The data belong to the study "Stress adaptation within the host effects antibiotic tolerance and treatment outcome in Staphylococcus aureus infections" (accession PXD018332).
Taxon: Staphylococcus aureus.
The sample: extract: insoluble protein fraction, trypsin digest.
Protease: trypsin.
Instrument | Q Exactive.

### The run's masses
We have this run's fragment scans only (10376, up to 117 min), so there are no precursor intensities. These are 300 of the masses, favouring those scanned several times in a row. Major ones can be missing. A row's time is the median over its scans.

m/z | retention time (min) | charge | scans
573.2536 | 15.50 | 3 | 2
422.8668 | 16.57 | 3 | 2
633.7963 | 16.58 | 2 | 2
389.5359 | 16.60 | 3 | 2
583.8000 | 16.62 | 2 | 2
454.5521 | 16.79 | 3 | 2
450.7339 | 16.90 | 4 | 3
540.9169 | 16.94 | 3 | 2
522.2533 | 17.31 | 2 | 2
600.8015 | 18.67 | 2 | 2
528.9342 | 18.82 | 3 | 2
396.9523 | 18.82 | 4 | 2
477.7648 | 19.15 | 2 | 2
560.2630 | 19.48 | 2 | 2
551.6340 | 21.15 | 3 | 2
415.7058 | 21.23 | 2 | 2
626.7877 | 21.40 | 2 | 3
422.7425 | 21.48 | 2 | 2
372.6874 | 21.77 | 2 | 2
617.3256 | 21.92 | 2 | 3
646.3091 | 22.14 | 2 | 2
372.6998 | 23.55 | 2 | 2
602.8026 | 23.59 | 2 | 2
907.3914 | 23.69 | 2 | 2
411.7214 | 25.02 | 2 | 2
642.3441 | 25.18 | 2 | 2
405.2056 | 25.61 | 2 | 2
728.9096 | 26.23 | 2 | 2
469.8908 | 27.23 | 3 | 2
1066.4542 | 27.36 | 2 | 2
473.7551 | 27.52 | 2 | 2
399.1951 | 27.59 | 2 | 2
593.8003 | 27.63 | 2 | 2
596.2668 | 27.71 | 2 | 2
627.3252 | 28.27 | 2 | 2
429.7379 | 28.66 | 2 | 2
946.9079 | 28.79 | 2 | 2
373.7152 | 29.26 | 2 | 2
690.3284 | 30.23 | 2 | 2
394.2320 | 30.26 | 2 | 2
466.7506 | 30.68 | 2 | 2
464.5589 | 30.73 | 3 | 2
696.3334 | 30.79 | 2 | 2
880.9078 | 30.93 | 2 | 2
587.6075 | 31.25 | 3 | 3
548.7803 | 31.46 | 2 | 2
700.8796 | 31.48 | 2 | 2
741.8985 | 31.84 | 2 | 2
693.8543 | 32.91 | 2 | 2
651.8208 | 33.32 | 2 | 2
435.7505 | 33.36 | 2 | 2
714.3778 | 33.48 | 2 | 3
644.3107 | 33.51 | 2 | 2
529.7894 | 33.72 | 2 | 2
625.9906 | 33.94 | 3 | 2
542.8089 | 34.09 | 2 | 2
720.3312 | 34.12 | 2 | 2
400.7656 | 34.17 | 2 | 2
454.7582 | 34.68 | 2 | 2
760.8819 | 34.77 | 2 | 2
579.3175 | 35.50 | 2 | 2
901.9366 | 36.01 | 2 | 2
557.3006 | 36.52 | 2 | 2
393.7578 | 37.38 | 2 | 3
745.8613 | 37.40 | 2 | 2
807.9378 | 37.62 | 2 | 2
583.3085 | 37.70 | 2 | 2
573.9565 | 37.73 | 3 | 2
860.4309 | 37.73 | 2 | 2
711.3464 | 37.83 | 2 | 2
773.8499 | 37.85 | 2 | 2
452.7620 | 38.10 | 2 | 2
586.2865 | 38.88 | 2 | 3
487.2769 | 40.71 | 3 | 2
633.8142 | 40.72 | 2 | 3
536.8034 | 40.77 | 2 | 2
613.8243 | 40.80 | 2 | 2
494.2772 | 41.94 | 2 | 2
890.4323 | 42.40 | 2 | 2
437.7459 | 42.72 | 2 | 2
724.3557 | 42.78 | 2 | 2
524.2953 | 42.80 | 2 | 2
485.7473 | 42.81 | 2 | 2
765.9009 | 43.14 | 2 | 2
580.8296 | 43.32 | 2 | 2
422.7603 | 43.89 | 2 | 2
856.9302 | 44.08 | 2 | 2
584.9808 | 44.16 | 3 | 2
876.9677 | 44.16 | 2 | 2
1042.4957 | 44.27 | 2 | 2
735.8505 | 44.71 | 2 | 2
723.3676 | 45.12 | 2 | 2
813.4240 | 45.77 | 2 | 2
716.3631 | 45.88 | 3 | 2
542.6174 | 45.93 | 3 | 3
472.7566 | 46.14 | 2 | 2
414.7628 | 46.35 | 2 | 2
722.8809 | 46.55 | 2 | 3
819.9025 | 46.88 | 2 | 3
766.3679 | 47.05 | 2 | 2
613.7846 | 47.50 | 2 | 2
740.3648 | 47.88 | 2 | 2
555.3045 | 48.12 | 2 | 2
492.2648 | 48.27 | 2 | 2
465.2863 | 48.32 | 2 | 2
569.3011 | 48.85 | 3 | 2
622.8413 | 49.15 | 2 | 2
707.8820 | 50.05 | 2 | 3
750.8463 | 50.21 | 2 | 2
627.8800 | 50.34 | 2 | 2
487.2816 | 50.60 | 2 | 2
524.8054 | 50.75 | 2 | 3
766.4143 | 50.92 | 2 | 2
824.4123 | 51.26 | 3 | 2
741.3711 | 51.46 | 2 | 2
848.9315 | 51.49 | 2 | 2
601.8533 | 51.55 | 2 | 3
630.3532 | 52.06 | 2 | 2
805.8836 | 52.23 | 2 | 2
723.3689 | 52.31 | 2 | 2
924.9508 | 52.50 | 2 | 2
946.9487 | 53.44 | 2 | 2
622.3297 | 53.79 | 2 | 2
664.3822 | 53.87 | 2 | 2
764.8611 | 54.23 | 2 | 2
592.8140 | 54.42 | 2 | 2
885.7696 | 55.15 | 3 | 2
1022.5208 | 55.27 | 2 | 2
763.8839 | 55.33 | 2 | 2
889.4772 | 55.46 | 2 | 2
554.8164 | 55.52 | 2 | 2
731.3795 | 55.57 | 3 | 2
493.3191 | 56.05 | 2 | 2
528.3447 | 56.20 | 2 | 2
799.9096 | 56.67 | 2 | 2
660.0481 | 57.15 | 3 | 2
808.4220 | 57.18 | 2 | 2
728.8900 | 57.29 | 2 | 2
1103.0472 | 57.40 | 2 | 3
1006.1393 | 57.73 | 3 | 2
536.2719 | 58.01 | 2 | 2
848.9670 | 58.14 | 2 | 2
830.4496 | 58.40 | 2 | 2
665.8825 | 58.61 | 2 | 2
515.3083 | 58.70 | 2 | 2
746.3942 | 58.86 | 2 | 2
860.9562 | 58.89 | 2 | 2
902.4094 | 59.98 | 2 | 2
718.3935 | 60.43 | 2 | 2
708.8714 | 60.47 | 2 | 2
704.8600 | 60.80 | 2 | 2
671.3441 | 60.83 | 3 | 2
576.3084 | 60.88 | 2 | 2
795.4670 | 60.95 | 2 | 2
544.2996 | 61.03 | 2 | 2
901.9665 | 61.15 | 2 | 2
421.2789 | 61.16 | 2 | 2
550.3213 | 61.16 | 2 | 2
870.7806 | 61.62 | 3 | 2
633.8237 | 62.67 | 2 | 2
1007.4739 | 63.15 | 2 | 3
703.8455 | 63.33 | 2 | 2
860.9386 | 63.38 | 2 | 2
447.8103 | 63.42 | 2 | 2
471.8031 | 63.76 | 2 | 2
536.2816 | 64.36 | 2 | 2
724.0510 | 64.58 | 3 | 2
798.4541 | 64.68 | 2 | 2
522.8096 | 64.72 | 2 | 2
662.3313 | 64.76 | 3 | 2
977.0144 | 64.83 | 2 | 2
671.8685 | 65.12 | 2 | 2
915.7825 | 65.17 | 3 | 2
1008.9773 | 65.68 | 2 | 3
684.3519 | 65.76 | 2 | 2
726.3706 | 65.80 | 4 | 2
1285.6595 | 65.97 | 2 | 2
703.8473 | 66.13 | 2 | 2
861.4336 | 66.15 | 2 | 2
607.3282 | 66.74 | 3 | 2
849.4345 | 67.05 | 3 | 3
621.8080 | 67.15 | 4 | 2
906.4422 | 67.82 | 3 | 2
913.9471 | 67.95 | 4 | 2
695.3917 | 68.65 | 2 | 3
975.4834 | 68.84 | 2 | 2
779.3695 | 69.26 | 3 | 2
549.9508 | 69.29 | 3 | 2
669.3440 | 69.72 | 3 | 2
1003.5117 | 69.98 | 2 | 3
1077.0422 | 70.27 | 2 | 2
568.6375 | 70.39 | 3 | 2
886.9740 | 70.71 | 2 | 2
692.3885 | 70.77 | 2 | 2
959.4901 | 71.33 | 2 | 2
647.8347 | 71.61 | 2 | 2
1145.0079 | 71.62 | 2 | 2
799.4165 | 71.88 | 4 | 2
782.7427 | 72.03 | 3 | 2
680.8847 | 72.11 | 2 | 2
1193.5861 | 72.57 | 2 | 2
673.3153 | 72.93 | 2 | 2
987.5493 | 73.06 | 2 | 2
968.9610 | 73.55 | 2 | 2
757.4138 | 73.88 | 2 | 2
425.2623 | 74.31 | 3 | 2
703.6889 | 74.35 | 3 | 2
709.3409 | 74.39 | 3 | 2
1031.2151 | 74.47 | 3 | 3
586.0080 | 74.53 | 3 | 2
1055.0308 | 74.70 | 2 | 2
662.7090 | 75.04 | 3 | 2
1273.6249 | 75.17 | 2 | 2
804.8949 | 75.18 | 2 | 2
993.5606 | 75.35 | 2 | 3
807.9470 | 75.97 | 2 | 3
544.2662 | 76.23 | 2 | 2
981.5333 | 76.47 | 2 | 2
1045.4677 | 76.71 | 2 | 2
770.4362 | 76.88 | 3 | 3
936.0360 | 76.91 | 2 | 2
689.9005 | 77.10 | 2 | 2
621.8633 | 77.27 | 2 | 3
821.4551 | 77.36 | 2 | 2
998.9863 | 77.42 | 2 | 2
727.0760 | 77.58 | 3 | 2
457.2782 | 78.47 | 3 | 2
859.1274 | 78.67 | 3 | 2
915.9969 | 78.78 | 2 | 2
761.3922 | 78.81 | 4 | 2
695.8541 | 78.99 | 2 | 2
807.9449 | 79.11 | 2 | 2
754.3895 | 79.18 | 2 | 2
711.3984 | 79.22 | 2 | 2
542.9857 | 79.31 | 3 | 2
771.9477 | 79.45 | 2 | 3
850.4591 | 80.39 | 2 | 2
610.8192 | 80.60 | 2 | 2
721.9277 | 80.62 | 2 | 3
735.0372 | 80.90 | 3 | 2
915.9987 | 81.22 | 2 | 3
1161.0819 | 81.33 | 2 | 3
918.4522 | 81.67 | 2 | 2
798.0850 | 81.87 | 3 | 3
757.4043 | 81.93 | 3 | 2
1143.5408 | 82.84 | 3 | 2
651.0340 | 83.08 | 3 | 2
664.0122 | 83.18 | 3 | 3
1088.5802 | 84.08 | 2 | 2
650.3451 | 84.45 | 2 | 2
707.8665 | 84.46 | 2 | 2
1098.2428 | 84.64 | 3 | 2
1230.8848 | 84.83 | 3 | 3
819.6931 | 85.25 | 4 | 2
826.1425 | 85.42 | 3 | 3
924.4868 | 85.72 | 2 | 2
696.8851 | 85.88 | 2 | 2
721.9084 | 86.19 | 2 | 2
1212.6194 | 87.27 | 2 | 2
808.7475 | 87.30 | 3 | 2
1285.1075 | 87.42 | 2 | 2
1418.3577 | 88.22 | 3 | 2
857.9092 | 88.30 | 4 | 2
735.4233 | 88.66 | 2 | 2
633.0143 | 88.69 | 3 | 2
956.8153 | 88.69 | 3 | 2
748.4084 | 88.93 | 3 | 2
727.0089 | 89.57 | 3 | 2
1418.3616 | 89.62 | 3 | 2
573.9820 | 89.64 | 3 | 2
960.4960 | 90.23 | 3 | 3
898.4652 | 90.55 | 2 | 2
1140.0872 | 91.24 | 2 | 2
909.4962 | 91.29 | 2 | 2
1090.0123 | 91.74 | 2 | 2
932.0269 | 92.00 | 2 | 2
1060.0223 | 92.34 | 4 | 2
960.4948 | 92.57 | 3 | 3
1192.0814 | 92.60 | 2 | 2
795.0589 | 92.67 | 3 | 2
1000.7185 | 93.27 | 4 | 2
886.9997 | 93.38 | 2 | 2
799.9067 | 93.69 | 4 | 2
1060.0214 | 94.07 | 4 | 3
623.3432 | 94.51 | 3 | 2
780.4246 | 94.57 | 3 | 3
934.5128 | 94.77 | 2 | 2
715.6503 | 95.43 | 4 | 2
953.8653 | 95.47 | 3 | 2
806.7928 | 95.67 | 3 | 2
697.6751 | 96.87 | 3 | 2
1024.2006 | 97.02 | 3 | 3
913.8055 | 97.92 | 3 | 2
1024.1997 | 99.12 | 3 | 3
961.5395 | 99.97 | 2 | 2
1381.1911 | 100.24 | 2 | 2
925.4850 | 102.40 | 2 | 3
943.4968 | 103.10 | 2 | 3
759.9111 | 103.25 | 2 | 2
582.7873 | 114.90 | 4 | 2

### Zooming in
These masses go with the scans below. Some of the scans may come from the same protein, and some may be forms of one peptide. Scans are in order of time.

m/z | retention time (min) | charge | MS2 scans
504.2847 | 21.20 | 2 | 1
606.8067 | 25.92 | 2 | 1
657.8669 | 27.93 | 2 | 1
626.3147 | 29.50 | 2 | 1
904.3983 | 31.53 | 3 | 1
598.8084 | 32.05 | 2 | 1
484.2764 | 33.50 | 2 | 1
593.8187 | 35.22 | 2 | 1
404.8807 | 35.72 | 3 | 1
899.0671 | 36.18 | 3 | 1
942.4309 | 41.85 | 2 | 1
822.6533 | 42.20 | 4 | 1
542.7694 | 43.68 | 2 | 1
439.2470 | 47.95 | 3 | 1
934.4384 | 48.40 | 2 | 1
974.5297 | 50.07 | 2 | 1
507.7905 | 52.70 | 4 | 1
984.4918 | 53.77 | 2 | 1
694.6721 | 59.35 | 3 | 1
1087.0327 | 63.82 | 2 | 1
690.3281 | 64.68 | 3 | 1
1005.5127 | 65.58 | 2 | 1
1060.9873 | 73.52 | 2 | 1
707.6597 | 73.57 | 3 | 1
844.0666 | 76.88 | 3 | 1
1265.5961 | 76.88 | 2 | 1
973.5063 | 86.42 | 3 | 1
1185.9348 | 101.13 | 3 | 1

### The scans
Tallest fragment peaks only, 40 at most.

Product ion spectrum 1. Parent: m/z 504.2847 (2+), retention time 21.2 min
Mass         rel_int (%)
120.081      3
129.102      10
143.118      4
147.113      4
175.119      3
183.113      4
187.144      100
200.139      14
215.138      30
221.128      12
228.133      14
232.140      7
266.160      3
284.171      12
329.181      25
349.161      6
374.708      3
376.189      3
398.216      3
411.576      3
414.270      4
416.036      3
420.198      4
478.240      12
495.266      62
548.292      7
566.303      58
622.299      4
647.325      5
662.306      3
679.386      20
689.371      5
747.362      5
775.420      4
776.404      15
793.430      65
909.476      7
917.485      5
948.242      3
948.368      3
Peak assignments: 147.113: y1; 284.171: y2; 398.216: y3; 495.266: y4; 566.303: y5; 679.386: y6; 793.430: y7; 215.138: b2; 329.181: b3; 129.102: y1-H2O; 266.160: y2-H2O; 478.240: y4-NH3; 776.404: y7-NH3; 187.144: a2; 200.139: int. LN-CO; 228.133: int. LN; 349.161: int. PNH; 420.198: int. APNH
Candidate: TLNIAPNHK
Chance of being right: 99%
Alternative assignments: none close

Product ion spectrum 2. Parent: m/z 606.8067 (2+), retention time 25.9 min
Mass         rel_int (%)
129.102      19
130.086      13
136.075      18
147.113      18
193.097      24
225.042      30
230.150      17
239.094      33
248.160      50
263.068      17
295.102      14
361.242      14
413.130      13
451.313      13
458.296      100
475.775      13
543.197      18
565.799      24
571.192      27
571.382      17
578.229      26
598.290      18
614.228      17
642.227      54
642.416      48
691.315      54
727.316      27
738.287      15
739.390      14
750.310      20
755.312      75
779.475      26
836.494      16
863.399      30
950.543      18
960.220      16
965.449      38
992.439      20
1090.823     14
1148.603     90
Peak assignments: 147.113: y1; 248.160: y2; 361.242: y3; 458.296: y4; 571.382: y5; 642.416: y6; 779.475: y7; 836.494: y8; 950.543: y9; 475.775: y9²⁺; 263.068: b2; 571.192: b5; 642.227: b6; 755.312: b7; 965.449: b9; 129.102: y1-H2O; 130.086: y1-NH3; 230.150: y2-H2O; 578.229: b6-CH4SO; 691.315: b7-CH4SO; 738.287: b7-NH3; 543.197: a5; 727.316: a7; 598.290: parent-NH3²⁺
Candidate: DM[+15.9949]NGHALPLTK
Chance of being right: 99%
Alternative assignments: none close

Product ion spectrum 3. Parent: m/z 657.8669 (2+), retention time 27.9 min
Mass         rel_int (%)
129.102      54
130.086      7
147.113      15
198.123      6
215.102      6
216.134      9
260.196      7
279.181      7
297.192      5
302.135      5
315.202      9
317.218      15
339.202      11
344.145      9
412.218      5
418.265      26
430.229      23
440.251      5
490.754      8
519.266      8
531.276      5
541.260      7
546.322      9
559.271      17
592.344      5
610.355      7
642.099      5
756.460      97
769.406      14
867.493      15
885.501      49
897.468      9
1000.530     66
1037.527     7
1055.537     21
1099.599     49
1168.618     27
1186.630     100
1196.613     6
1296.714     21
Peak assignments: 147.113: y1; 260.196: y2; 317.218: y3; 418.265: y4; 546.322: y5; 756.460: y7; 885.501: y8; 1000.530: y9; 1099.599: y10; 1186.630: y11; 216.134: b2; 315.202: b3; 430.229: b4; 559.271: b5; 769.406: b7; 897.468: b8; 1055.537: b10; 1168.618: b11; 129.102: y1-H2O; 130.086: y1-NH3; 867.493: y8-H2O; 198.123: b2-H2O; 297.192: b3-H2O; 412.218: b4-H2O; 541.260: b5-H2O; 490.754: b9-H2O²⁺; 1037.527: b10-H2O; 519.266: b10-H2O²⁺; 531.276: a5; 215.102: int. VD; 302.135: int. SVD; 339.202: int. PLQ; 344.145: int. VDE; 440.251: int. PLQT; 610.355: int. PLQTGI
Candidate: KSVDEPLQTGIK
Chance of being right: 99%
Alternative assignments: none close

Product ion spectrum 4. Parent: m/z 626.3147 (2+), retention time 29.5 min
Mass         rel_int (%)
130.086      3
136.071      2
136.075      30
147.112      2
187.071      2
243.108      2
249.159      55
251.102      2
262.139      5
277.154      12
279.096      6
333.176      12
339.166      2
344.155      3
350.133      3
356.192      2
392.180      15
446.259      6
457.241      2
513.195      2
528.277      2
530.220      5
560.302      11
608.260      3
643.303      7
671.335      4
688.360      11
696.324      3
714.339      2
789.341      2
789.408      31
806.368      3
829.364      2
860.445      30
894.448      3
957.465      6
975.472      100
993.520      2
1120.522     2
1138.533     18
Peak assignments: 147.112: y1; 262.139: y2; 333.176: y3; 446.259: y4; 560.302: y5; 688.360: y6; 789.408: y7; 860.445: y8; 975.472: y9; 1138.533: y10; 277.154: b2; 392.180: b3; 806.368: b7; 130.086: y1-NH3; 671.335: y6-NH3; 957.465: y9-H2O; 1120.522: y10-H2O; 789.341: b7-NH3; 249.159: a2; 187.071: int. DA; 243.108: int. QN; 251.102: int. YD-CO; 279.096: int. YD; 344.155: int. TQN; 350.133: int. YDA; 356.192: int. QNI; 457.241: int. TQNI; 136.075: imm(Y)
Candidate: LYDATQNIADK
Chance of being right: 99%
Alternative assignments: none close

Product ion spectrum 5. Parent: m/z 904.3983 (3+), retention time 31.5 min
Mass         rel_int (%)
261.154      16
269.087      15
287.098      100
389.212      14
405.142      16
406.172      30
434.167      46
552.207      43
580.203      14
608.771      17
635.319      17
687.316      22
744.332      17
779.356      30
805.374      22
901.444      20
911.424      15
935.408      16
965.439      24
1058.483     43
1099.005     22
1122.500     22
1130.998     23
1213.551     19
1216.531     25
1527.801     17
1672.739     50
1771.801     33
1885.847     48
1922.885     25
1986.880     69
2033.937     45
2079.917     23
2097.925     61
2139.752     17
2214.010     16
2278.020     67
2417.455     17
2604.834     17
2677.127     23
Peak assignments: 261.154: y2; 389.212: y3; 635.319: y5; 965.439: y9; 1216.531: y11; 608.771: y11²⁺; 779.356: y15²⁺; 1672.739: y16; 1771.801: y17; 1885.847: y18; 1986.880: y19; 2278.020: y21; 287.098: b3; 434.167: b4; 1922.885: y19-CH4SO; 2097.925: y20-NH3; 2214.010: y21-CH4SO; 1130.998: y21-NH3²⁺; 269.087: b3-H2O; 580.203: b5-NH3; 406.172: a4
Candidate: DGNFYQTNVDANGVNHGGSEM[+15.9949]VQNK
Chance of being right: 99%
Alternative assignments: none close

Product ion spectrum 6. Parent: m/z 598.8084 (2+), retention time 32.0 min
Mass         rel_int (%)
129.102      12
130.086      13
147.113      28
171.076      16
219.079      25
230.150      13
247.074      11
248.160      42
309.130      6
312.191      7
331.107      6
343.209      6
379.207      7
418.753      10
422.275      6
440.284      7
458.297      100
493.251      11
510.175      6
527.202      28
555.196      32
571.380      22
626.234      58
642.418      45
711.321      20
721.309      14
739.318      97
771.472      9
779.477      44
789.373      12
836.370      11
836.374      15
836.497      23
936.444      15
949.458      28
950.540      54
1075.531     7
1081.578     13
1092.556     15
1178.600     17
Relative to scan 2, the neutral mass is about 16.00 Da lighter. The peaks in common include scan 2's y1, y2, y4, y5, y6, y7, y8 and y9. Shifted by that mass: scan 2's b2 to 247.074, b5 to 555.196, b6 to 626.234, b7 to 739.318, b9 to 949.458.
Peak assignments: 147.113: y1; 248.160: y2; 458.297: y4; 571.380: y5; 642.418: y6; 779.477: y7; 836.497: y8; 418.753: y8²⁺; 950.540: y9; 1081.578: y10; 247.074: b2; 555.196: b5; 626.234: b6; 739.318: b7; 836.370: b8; 949.458: b9; 129.102: y1-H2O; 130.086: y1-NH3; 230.150: y2-H2O; 440.284: y4-H2O; 721.309: b7-H2O; 219.079: a2; 527.202: a5; 711.321: a7; 309.130: int. NGH; 312.191: int. PLT; 379.207: int. GHAL
Candidate: DMNGHALPLTK
Chance of being right: 99%
Alternative assignments: none close

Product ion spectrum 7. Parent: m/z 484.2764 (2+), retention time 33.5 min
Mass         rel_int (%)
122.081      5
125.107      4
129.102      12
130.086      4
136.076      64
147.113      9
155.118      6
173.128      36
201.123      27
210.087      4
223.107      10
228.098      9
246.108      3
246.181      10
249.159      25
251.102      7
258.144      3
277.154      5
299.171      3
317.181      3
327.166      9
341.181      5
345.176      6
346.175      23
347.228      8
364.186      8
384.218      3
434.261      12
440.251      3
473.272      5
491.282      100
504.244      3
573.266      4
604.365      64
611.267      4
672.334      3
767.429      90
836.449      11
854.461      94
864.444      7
Peak assignments: 147.113: y1; 246.181: y2; 347.228: y3; 434.261: y4; 491.282: y5; 604.365: y6; 767.429: y7; 384.218: y7²⁺; 854.461: y8; 201.123: b2; 364.186: b3; 129.102: y1-H2O; 130.086: y1-NH3; 473.272: y5-H2O; 836.449: y8-H2O; 346.175: b3-H2O; 173.128: a2; 223.107: int. SY-CO; 228.098: int. GST-H2O; 246.108: int. GST; 249.159: int. YI-CO; 251.102: int. SY; 258.144: int. IGS; 277.154: int. YI; 345.176: int. GSTV; 136.076: imm(Y)
Candidate: LSYIGSTVK
Chance of being right: 99%
Alternative assignments: none close

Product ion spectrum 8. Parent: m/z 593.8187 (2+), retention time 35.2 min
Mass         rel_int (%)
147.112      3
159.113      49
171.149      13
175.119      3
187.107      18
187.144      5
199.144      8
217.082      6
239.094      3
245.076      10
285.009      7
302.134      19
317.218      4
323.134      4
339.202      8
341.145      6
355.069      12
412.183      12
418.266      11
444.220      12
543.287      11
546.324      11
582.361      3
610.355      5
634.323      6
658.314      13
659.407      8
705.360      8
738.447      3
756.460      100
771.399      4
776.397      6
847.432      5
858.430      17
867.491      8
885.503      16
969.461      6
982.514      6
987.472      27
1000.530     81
Compared with scan 3, the neutral mass is about 128.10 Da lighter. The peaks in common include that scan's y1, y3, y4, y5, y7, y8 and y9. Moved by the same mass: that scan's b3 to 187.107 (b2 here), b4 to 302.134 (b3 here).
Peak assignments: 147.112: y1; 317.218: y3; 418.266: y4; 546.324: y5; 659.407: y6; 756.460: y7; 885.503: y8; 1000.530: y9; 187.107: b2; 302.134: b3; 738.447: y7-H2O; 867.491: y8-H2O; 982.514: y9-H2O; 159.113: a2; 217.082: int. DE-CO; 245.076: int. DE; 339.202: int. PLQ; 610.355: int. PLQTGI
Candidate: SVDEPLQTGIK
Chance of being right: 99%
Alternative assignments: none close

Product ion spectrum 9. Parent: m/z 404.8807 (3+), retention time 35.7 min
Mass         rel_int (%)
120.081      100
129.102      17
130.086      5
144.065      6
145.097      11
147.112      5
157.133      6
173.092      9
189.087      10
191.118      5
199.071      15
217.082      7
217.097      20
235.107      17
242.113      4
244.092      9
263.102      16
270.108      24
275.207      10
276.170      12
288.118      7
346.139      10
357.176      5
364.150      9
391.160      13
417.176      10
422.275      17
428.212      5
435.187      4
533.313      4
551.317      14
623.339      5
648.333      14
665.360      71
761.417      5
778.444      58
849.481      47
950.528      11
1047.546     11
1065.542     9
Peak assignments: 147.112: y1; 275.207: y2; 422.275: y3; 551.317: y4; 665.360: y5; 778.444: y6; 849.481: y7; 950.528: y8; 263.102: b2; 364.150: b3; 435.187: b4; 129.102: y1-H2O; 130.086: y1-NH3; 648.333: y5-NH3; 761.417: y6-NH3; 1047.546: y9-H2O; 346.139: b3-H2O; 417.176: b4-H2O; 235.107: a2; 145.097: int. TA-CO; 173.092: int. TA; 189.087: int. DT-CO; 199.071: int. DT-H2O; 217.082: int. DT; 244.092: int. NE; 270.108: int. DTA-H2O; 276.170: int. FK; 288.118: int. DTA; 357.176: int. INE; 391.160: int. NEF; 428.212: int. AINE; 120.081: imm(F)
Candidate: FDTAINEFKK
Chance of being right: 99%
Alternative assignments: none close

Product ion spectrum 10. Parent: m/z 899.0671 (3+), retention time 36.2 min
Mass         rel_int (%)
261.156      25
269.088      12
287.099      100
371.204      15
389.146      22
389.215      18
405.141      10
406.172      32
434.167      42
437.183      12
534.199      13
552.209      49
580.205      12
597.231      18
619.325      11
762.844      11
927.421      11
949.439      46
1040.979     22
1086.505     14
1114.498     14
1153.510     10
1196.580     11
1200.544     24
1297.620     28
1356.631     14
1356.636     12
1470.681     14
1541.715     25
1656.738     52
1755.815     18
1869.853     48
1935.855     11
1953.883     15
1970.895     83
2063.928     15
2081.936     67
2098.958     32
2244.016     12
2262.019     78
Against scan 5, this peptide measures about 15.99 Da lighter. Recurring here: that scan's b3, b4, y2 and y3. Moved by the same mass: that scan's y5 to 619.325, y9 to 949.439, y11 to 1200.544, y16 to 1656.738, y17 to 1755.815.
Peak assignments: 261.156: y2; 389.215: y3; 619.325: y5; 949.439: y9; 1086.505: y10; 1200.544: y11; 1356.631: y13; 1470.681: y14; 1541.715: y15; 1656.738: y16; 1755.815: y17; 1869.853: y18; 1970.895: y19; 2098.958: y20; 2262.019: y21; 287.099: b3; 434.167: b4; 597.231: b5; 371.204: y3-H2O; 762.844: y15-NH3²⁺; 1953.883: y19-NH3; 2081.936: y20-NH3; 1040.979: y20-H2O²⁺; 2244.016: y21-H2O; 269.088: b3-H2O; 580.205: b5-NH3; 406.172: a4
Candidate: DGNFYQTNVDANGVNHGGSEMVQNK
Chance of being right: 99%
Alternative assignments: none close

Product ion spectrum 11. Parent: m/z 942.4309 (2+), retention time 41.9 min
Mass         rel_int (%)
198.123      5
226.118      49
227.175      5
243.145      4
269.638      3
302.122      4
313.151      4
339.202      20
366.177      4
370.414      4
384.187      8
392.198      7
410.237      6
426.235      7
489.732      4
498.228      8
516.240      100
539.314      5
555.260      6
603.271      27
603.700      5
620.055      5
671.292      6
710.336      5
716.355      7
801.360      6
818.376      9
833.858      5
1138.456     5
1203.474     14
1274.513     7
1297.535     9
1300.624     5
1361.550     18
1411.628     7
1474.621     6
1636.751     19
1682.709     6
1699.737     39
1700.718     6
Peak assignments: 392.198: y3; 555.260: y4; 1203.474: y10; 1274.513: y11; 1361.550: y12; 1474.621: y13; 1699.737: y15; 410.237: b4; 1682.709: y15-NH3; 339.202: int. LPQ; 426.235: int. PQLS
Candidate: ALPQLSAGSNM[+15.9949]QDYNMK
Chance of being right: 90%
Alternative assignments: none close

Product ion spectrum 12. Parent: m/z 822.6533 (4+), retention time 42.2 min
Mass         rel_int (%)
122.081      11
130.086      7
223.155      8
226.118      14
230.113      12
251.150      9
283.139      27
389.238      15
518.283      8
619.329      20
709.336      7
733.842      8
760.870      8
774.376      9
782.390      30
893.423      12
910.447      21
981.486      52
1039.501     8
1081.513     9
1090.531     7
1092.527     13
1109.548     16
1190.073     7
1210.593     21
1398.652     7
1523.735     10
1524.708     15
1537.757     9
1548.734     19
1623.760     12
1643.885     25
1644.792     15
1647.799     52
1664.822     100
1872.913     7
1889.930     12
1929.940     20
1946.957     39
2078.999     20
Peak assignments: 389.238: y3; 518.283: y4; 619.329: y5; 782.390: y6; 910.447: y7; 981.486: y8; 1109.548: y9; 1210.593: y10; 1398.652: y12; 1623.760: y14; 1092.527: b9; 733.842: b13²⁺; 1664.822: b15; 1889.930: b17; 1946.957: b18; 1039.501: b19²⁺; 130.086: y1-NH3; 893.423: y7-NH3; 1548.734: b14-NH3; 774.376: b14-H2O²⁺; 1647.799: b15-NH3; 1872.913: b17-NH3; 1929.940: b18-NH3; 1081.513: b20-NH3²⁺; 226.118: int. PQ; 230.113: int. TQ; 283.139: int. PQG
Candidate: QSQNVQNHRPYGGVVPQGMTQAQYTELEK
Chance of being right: 90%
Alternative assignments: none close

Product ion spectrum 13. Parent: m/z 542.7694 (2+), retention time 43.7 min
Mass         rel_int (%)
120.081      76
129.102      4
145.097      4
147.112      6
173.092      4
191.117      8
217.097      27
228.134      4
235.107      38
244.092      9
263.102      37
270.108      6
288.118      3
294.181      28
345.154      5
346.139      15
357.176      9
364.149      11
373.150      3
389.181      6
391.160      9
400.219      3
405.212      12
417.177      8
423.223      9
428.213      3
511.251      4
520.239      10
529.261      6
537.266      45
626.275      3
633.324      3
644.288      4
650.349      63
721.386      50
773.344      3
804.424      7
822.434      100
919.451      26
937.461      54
Compared with scan 9, the neutral mass is about 128.10 Da lighter. Recurring here: scan 9's b2, b3 and y1. Shifted by that mass: that scan's y3 to 294.181 (y2 here), y4 to 423.223 (y3 here), y5 to 537.266 (y4 here), y6 to 650.349 (y5 here), y7 to 721.386 (y6 here).
Peak assignments: 147.112: y1; 294.181: y2; 423.223: y3; 537.266: y4; 650.349: y5; 721.386: y6; 822.434: y7; 937.461: y8; 263.102: b2; 364.149: b3; 129.102: y1-H2O; 405.212: y3-H2O; 520.239: y4-NH3; 633.324: y5-NH3; 804.424: y7-H2O; 919.451: y8-H2O; 346.139: b3-H2O; 417.177: b4-H2O; 773.344: b7-H2O; 235.107: a2; 145.097: int. TA-CO; 173.092: int. TA; 228.134: int. IN; 244.092: int. NE; 270.108: int. DTA-H2O; 288.118: int. DTA; 357.176: int. INE; 373.150: int. NEF-H2O; 391.160: int. NEF; 400.219: int. TAIN; 428.213: int. AINE; 120.081: imm(F)
Candidate: FDTAINEFK
Chance of being right: 99%
Alternative assignments: none close

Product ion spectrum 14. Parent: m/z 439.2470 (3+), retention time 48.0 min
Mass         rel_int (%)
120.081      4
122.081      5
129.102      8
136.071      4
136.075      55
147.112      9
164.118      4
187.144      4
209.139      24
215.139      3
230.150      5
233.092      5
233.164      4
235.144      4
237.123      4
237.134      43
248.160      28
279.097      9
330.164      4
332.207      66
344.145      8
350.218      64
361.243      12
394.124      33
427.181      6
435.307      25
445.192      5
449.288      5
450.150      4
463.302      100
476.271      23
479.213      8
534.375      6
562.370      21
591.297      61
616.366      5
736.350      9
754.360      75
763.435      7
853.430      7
Peak assignments: 147.112: y1; 248.160: y2; 361.243: y3; 476.271: y4; 591.297: y5; 754.360: y6; 853.430: y7; 237.134: b2; 350.218: b3; 463.302: b4; 562.370: b5; 129.102: y1-H2O; 230.150: y2-H2O; 736.350: y6-H2O; 332.207: b3-H2O; 209.139: a2; 435.307: a4; 534.375: a5; 187.144: int. LT-CO; 215.139: int. LT; 279.097: int. YD; 330.164: int. DLT; 344.145: int. DDL; 394.124: int. YDD; 445.192: int. DDLT; 136.075: imm(Y)
Candidate: HVLIVYDDLTK
Chance of being right: 99%
Alternative assignments: none close

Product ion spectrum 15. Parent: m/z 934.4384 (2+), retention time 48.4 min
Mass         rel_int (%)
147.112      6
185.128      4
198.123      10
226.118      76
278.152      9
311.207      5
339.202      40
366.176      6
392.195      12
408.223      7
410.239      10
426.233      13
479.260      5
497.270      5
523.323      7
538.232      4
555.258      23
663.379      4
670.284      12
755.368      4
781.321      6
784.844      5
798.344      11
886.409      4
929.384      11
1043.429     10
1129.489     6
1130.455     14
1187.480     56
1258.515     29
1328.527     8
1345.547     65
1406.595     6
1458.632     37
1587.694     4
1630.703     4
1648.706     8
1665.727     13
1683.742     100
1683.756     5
Relative to scan 11, the neutral mass is about 15.98 Da lighter. Recurring here: scan 11's b4, y3 and y4. Shifted by that mass: that scan's y10 to 1187.480, y11 to 1258.515, y12 to 1345.547, y13 to 1458.632, y15 to 1683.742.
Peak assignments: 147.112: y1; 278.152: y2; 392.195: y3; 555.258: y4; 670.284: y5; 798.344: y6; 929.384: y7; 1043.429: y8; 1130.455: y9; 1187.480: y10; 1258.515: y11; 1345.547: y12; 1458.632: y13; 1683.742: y15; 185.128: b2; 410.239: b4; 523.323: b5; 538.232: y4-NH3; 781.321: y6-NH3; 1328.527: y12-NH3; 784.844: y14-H2O²⁺; 1665.727: y15-H2O; 663.379: b7-H2O; 198.123: int. PQ-CO; 226.118: int. PQ; 339.202: int. LPQ; 426.233: int. PQLS; 497.270: int. PQLSA
Candidate: ALPQLSAGSNMQDYNMK
Chance of being right: 99%
Alternative assignments: none close

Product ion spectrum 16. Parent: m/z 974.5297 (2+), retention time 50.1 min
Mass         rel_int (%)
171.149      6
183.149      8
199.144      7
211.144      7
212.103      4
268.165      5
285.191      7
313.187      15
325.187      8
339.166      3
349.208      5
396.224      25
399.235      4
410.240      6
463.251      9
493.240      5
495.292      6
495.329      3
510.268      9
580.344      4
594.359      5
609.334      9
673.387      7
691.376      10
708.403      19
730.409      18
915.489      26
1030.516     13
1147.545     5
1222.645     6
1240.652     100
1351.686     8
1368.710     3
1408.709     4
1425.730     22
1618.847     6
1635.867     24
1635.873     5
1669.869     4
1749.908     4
Peak assignments: 349.208: y3; 463.251: y4; 673.387: y6; 730.409: y7; 915.489: y9; 1030.516: y10; 1240.652: y12; 1368.710: y13; 1425.730: y14; 1635.867: y16; 1749.908: y17; 199.144: b2; 313.187: b3; 410.240: b4; 580.344: b6; 708.403: b7; 1222.645: y12-H2O; 1351.686: y13-NH3; 1408.709: y14-NH3; 1618.847: y16-NH3; 691.376: b7-NH3; 171.149: a2; 285.191: a3; 183.149: int. PL-CO; 211.144: int. PL; 212.103: int. NP; 268.165: int. PLG; 325.187: int. NPL; 396.224: int. PLGQ
Candidate: VVNPLGQPIDGQGPINTTK
Chance of being right: 99%
Alternative assignments: none close

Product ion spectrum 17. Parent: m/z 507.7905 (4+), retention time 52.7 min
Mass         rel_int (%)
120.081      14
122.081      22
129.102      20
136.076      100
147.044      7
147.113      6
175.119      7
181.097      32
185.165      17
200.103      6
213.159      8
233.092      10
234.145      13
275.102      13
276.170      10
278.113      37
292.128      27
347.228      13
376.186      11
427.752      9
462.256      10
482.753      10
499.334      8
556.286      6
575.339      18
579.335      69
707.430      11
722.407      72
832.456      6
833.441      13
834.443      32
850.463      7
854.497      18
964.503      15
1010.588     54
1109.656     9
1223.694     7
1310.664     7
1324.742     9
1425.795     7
Peak assignments: 175.119: y1; 579.335: y5; 707.430: y6; 854.497: y7; 427.752: y7²⁺; 1010.588: y9; 1109.656: y10; 1223.694: y11; 1324.742: y12; 1425.795: y13; 278.113: b2; 185.165: int. VI-CO; 213.159: int. VI; 276.170: int. FK; 120.081: imm(F); 136.076: imm(Y)
Candidate: YNVIITTNVGVFKPHAVR
Chance of being right: 99%
Alternative assignments: none close

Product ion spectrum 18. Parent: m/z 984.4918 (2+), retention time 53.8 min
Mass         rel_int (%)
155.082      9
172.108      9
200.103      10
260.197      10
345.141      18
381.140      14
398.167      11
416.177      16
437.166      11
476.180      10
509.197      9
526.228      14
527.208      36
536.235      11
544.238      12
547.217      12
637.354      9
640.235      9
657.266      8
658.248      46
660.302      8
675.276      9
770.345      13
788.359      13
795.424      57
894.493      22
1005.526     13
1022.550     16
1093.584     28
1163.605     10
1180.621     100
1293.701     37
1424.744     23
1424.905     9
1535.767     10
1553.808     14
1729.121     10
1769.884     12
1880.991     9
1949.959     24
Peak assignments: 260.197: y2; 637.354: y5; 795.424: y7; 894.493: y8; 1022.550: y9; 1093.584: y10; 1180.621: y11; 1293.701: y12; 1424.744: y13; 200.103: b2; 416.177: b4; 544.238: b5; 675.276: b6; 788.359: b7; 1005.526: y9-NH3; 1535.767: y14-NH3; 398.167: b4-H2O; 526.228: b5-H2O; 527.208: b5-NH3; 657.266: b6-H2O; 658.248: b6-NH3; 770.345: b7-H2O; 172.108: a2; 345.141: int. SEQ; 437.166: int. GTYD; 476.180: int. SEQM
Candidate: QASEQMISAQVGTYDVIK
Chance of being right: 99%
Alternative assignments: none close

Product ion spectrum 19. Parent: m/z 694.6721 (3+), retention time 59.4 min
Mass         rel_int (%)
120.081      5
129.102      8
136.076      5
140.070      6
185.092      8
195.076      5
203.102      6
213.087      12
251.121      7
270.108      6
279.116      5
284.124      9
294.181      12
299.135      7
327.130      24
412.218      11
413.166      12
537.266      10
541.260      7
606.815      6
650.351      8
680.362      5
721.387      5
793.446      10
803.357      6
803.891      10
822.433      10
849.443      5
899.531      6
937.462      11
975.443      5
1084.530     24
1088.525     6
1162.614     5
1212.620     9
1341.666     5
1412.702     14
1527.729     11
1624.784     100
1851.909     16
Relative to scan 13, the neutral mass is about 997.47 Da heavier. The peaks in common include that scan's y2, y4, y5, y6, y7 and y8.
Peak assignments: 294.181: y2; 537.266: y4; 650.351: y5; 721.387: y6; 822.433: y7; 937.462: y8; 1084.530: y9; 1212.620: y10; 606.815: y10²⁺; 1341.666: y11; 1412.702: y12; 1527.729: y13; 1624.784: y14; 1851.909: y17; 129.102: y1-H2O; 803.891: y14-H2O²⁺; 213.087: b2-H2O; 270.108: b3-H2O; 327.130: b4-H2O; 203.102: a2; 284.124: int. PDA; 413.166: int. PDAE; 541.260: int. PDAEK; 120.081: imm(F)
Candidate: ETGGLPDAEKFDTAINEFK
Chance of being right: 99%
Alternative assignments: none close

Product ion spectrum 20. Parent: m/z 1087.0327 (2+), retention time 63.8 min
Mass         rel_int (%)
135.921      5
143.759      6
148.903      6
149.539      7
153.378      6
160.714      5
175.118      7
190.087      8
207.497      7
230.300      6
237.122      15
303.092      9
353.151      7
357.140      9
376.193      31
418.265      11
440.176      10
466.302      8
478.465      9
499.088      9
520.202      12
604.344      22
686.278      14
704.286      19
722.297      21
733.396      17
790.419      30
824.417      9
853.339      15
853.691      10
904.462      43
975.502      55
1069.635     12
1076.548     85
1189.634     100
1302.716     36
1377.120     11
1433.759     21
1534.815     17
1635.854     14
Peak assignments: 175.118: y1; 376.193: y4; 733.396: y7; 790.419: y8; 904.462: y9; 975.502: y10; 1076.548: y11; 1189.634: y12; 1302.716: y13; 1433.759: y14; 1534.815: y15; 1635.854: y16; 520.202: b5-H2O; 722.297: b7-H2O; 853.339: b8-H2O; 237.122: a2
Candidate: TYSGETTMILTANGPFIGGSR
Chance of being right: 99%
Alternative assignments: none close

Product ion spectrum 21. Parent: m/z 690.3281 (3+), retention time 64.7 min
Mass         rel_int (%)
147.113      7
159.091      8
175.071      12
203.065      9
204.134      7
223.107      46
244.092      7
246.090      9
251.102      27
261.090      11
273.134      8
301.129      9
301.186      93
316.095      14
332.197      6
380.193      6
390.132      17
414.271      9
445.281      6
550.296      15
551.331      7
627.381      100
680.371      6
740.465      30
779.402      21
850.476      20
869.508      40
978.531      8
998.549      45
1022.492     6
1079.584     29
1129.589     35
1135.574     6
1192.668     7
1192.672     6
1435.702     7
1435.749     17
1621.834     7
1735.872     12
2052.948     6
Peak assignments: 147.113: y1; 204.134: y2; 301.186: y3; 414.271: y4; 551.331: y5; 680.371: y6; 850.476: y8; 978.531: y9; 1079.584: y10; 1192.668: y11; 1435.749: y13; 1621.834: y14; 1735.872: y15; 203.065: b2; 316.095: b3-H2O; 175.071: a2; 380.193: int. IEH; 159.091: imm(W)
Candidate: DSMNWNEITQGIEHIPGK
Chance of being right: 99%
Alternative assignments: none close
Probable second peptide in the scan: SYMEEIPELIR (2+, m/z 690.35): 251.102: b2; 627.381: y5; 740.465: y6; 869.508: y7; 998.549: y8; 1129.589: y9

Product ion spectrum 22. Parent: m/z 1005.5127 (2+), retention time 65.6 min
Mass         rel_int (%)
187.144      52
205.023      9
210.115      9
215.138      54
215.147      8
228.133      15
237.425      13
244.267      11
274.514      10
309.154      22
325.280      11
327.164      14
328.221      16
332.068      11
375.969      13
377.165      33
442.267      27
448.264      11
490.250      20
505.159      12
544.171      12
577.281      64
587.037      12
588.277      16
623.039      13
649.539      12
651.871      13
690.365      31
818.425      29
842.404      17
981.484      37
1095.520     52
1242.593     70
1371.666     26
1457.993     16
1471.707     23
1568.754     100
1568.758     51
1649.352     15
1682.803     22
Peak assignments: 377.165: y3; 490.250: y4; 577.281: y5; 690.365: y6; 818.425: y7; 981.484: y8; 1095.520: y9; 1242.593: y10; 1471.707: y12; 1568.758: y13; 1682.803: y14; 215.138: b2; 328.221: b3; 442.267: b4; 187.144: a2; 228.133: int. LN; 309.154: int. PTQ-H2O; 327.164: int. PTQ; 588.277: int. PTQFN
Candidate: TLLNPTQFNYQLSIDDK
Chance of being right: 99%
Alternative assignments: none close

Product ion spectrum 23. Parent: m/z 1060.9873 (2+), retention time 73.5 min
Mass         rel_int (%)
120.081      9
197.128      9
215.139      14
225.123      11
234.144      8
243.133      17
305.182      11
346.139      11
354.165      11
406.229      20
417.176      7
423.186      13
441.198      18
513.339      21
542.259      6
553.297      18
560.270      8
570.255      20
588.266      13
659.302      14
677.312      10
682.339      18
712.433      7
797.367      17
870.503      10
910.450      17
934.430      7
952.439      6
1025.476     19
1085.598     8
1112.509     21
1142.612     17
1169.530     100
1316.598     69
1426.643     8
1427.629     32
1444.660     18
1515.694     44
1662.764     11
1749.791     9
Peak assignments: 234.144: y2; 305.182: y3; 406.229: y4; 553.297: y5; 682.339: y6; 797.367: y7; 910.450: y8; 1025.476: y9; 1112.509: y10; 1169.530: y11; 1316.598: y12; 1444.660: y13; 1515.694: y14; 1662.764: y15; 1749.791: y16; 243.133: b2; 677.312: b6; 952.439: b8; 1426.643: y13-H2O; 1427.629: y13-NH3; 225.123: b2-H2O; 354.165: b3-H2O; 441.198: b4-H2O; 588.266: b5-H2O; 659.302: b6-H2O; 934.430: b8-H2O; 215.139: a2; 120.081: imm(F)
Candidate: ELESFAQFGSDLDEFTASK
Chance of being right: 99%
Alternative assignments: none close

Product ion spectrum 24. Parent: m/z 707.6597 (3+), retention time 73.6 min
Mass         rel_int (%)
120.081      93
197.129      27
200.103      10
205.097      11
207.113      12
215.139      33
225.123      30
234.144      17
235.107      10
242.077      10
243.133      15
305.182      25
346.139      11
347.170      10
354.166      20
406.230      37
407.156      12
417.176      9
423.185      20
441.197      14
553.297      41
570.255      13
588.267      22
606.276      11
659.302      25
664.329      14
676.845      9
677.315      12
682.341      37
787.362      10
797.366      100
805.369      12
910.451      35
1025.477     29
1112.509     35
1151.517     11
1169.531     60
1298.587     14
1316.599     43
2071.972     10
Same neutral mass as scan 23, at another charge and at about the same time. Recurring here: that scan's y5, y6, y7, y8, y9, y10, y11 and y12.
Peak assignments: 234.144: y2; 305.182: y3; 406.230: y4; 553.297: y5; 682.341: y6; 797.366: y7; 910.451: y8; 1025.477: y9; 1112.509: y10; 1169.531: y11; 1316.599: y12; 243.133: b2; 606.276: b5; 677.315: b6; 805.369: b7; 664.329: y6-H2O; 1151.517: y11-H2O; 1298.587: y12-H2O; 225.123: b2-H2O; 354.166: b3-H2O; 441.197: b4-H2O; 588.267: b5-H2O; 659.302: b6-H2O; 787.362: b7-H2O; 215.139: a2; 200.103: int. AQ; 205.097: int. FG; 207.113: int. SF-CO; 235.107: int. SF; 347.170: int. FAQ; 407.156: int. FGSD; 120.081: imm(F)
Candidate: ELESFAQFGSDLDEFTASK
Chance of being right: 99%
Alternative assignments: none close

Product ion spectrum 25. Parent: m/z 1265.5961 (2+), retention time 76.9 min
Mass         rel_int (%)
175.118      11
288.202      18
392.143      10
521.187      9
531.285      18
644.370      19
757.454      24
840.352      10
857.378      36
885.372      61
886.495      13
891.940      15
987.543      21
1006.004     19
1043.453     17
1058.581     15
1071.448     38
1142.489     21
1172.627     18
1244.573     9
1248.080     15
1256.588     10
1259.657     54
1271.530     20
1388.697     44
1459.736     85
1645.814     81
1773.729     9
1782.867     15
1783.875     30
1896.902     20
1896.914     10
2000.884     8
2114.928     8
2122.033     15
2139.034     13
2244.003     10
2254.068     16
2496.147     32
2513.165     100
Peak assignments: 175.118: y1; 288.202: y2; 531.285: y4; 644.370: y5; 757.454: y6; 886.495: y7; 987.543: y8; 1058.581: y9; 1172.627: y10; 1259.657: y11; 1388.697: y12; 1459.736: y13; 1645.814: y14; 1782.867: y15; 891.940: y15²⁺; 1896.914: y16; 2139.034: y18; 2254.068: y19; 392.143: b3; 521.187: b4; 885.372: b7; 1071.448: b8; 1142.489: b9; 1271.530: b10; 1773.729: b15; 857.378: a7; 1043.453: a8; 1256.588: parent-H2O²⁺; 1783.875: y15 isotope
Candidate: FEDELNHWAESNATELLNEIR
Chance of being right: 99%
Alternative assignments: none close

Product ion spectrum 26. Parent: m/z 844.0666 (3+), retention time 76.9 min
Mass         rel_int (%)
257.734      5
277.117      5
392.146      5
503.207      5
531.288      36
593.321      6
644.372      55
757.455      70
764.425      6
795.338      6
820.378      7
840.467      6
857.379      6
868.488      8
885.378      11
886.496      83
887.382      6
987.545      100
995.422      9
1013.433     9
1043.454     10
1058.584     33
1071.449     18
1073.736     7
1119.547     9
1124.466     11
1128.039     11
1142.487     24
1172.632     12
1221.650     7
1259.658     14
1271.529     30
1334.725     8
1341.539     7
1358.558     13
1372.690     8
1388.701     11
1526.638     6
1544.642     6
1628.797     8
Same neutral mass as scan 25, in a different charge state and at about the same time. Recurring here: that scan's y5, y6, y7, y8, y9, y10, y11 and y12.
Peak assignments: 531.288: y4; 644.372: y5; 757.455: y6; 886.496: y7; 987.545: y8; 1058.584: y9; 1172.632: y10; 1259.658: y11; 1388.701: y12; 277.117: b2; 392.146: b3; 885.378: b7; 1071.449: b8; 1142.487: b9; 1271.529: b10; 1358.558: b11; 868.488: y7-H2O; 1628.797: y14-NH3; 1124.466: b9-H2O; 1341.539: b11-NH3; 857.379: a7; 1043.454: a8
Candidate: FEDELNHWAESNATELLNEIR
Chance of being right: 99%
Alternative assignments: none close

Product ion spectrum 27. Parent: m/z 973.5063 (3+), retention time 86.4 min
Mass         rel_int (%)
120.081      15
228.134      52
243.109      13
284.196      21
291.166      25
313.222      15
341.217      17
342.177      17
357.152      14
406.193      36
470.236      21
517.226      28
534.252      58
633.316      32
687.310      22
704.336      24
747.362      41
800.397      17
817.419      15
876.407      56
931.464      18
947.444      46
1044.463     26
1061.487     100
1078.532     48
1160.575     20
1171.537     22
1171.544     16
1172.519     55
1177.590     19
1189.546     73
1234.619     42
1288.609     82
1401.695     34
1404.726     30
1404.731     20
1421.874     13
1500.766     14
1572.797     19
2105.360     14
Peak assignments: 291.166: y3; 406.193: y4; 534.252: y5; 633.316: y6; 747.362: y7; 876.407: y8; 947.444: y9; 1061.487: y10; 1189.546: y11; 1288.609: y12; 1401.695: y13; 228.134: b2; 342.177: b3; 470.236: b4; 704.336: b6; 817.419: b7; 931.464: b8; 1078.532: b9; 1177.590: b10; 1234.619: b11; 1404.726: b13; 517.226: y5-NH3; 1044.463: y10-NH3; 1171.537: y11-H2O; 1172.519: y11-NH3; 687.310: b6-NH3; 800.397: b7-NH3; 1160.575: b10-NH3; 243.109: int. NQ; 284.196: int. LGL; 341.217: int. IVQ; 357.152: int. NNQ; 120.081: imm(F)
Candidate: INNQYALNFVGLGLIVQNAENVQDGSK
Chance of being right: 99%
Alternative assignments: none close

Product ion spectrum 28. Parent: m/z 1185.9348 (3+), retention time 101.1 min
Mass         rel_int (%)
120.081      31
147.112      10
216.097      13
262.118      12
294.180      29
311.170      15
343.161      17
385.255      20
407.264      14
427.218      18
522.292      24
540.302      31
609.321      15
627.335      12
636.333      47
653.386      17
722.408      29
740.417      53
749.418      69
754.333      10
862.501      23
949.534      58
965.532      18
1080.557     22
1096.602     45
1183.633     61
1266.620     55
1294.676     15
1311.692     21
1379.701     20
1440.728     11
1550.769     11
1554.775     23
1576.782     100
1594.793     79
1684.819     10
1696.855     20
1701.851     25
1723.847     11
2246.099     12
Peak assignments: 147.112: y1; 294.180: y2; 407.264: y3; 522.292: y4; 636.333: y5; 749.418: y6; 862.501: y7; 949.534: y8; 1096.602: y9; 1183.633: y10; 1311.692: y11; 1440.728: y12; 1554.775: y13; 1701.851: y14; 540.302: b5; 653.386: b6; 740.417: b7; 965.532: b9; 1080.557: b10; 1266.620: b12; 1379.701: b13; 1594.793: b15; 1294.676: y11-NH3; 1684.819: y14-NH3; 722.408: b7-H2O; 1576.782: b15-H2O; 1723.847: b16-H2O; 216.097: int. NT; 262.118: int. FN; 343.161: int. LND; 427.218: int. PLTD; 627.335: int. PLTDLS; 120.081: imm(F)
Candidate: IPLTDLSPQDGELNTFIFNEQSFSILNDIFK
Chance of being right: 98%
Alternative assignments: none close

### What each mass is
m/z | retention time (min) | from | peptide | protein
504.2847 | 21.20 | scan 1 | TLNIAPNHK | SAV0726
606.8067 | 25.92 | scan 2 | DM[+15.9949]NGHALPLTK | Cell-wall-anchored protein SasD (LPXAG motif) (A0AAN2D6I9)
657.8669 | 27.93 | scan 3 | KSVDEPLQTGIK | atpA
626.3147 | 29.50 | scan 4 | LYDATQNIADK | Cell-wall-anchored protein SasD (LPXAG motif) (A0AAN2D6I9)
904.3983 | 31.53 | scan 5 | DGNFYQTNVDANGVNHGGSEM[+15.9949]VQNK | Cell-wall-anchored protein SasD (LPXAG motif) (A0AAN2D6I9)
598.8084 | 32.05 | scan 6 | DMNGHALPLTK | Cell-wall-anchored protein SasD (LPXAG motif) (A0AAN2D6I9)
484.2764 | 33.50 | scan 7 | LSYIGSTVK | SAV0726
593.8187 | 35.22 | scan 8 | SVDEPLQTGIK | atpA
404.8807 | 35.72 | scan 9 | FDTAINEFKK | atpA
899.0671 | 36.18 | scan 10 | DGNFYQTNVDANGVNHGGSEMVQNK | Cell-wall-anchored protein SasD (LPXAG motif) (A0AAN2D6I9)
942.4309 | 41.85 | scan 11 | ALPQLSAGSNM[+15.9949]QDYNMK | Cell-wall-anchored protein SasD (LPXAG motif) (A0AAN2D6I9)
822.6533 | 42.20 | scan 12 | QSQNVQNHRPYGGVVPQGMTQAQYTELEK | Cell-wall-anchored protein SasD (LPXAG motif) (A0AAN2D6I9)
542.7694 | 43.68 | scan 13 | FDTAINEFK | atpA
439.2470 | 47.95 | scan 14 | HVLIVYDDLTK | atpA
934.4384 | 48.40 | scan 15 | ALPQLSAGSNMQDYNMK | Cell-wall-anchored protein SasD (LPXAG motif) (A0AAN2D6I9)
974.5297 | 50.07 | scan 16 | VVNPLGQPIDGQGPINTTK | atpA
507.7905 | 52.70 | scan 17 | YNVIITTNVGVFKPHAVR | Cell-wall-anchored protein SasD (LPXAG motif) (A0AAN2D6I9)
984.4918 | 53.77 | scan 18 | QASEQMISAQVGTYDVIK | SAV0726
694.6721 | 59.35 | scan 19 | ETGGLPDAEKFDTAINEFK | atpA
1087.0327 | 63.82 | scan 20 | TYSGETTMILTANGPFIGGSR | SAV0726
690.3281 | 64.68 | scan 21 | DSMNWNEITQGIEHIPGK | SAV0726
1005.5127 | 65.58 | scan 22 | TLLNPTQFNYQLSIDDK | SAV0726
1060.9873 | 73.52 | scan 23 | ELESFAQFGSDLDEFTASK | atpA
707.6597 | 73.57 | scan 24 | ELESFAQFGSDLDEFTASK | atpA
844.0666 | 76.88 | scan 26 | FEDELNHWAESNATELLNEIR | atpA
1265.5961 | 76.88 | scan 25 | FEDELNHWAESNATELLNEIR | atpA
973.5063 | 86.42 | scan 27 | INNQYALNFVGLGLIVQNAENVQDGSK | SAV0726
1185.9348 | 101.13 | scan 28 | IPLTDLSPQDGELNTFIFNEQSFSILNDIFK | SAV0726

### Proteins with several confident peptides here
- Scans 1, 7, 18, 20, 21, 22, 27 and 28: 8 peptides of Putative lipid kinase SAV0726 (SAV0726, Q99VP7). These scans cover residues 108-161, 167-244 and 247-264 of its 305 residues.
- Scans 2, 4, 5, 6, 10, 11, 12, 15 and 17: 6 peptides of Cell-wall-anchored protein SasD (LPXAG motif) (SAMEA4552975_01639, A0AAN2D6I9). These scans cover residues 39-149 of its 241 residues.
- Scans 3, 8, 9, 13, 14, 16, 19, 23, 24, 25 and 26: 9 peptides of ATP synthase subunit alpha (atpA, P63675). These scans cover residues 107-125, 140-151, 255-265, 391-409 and 456-496 of its 502 residues.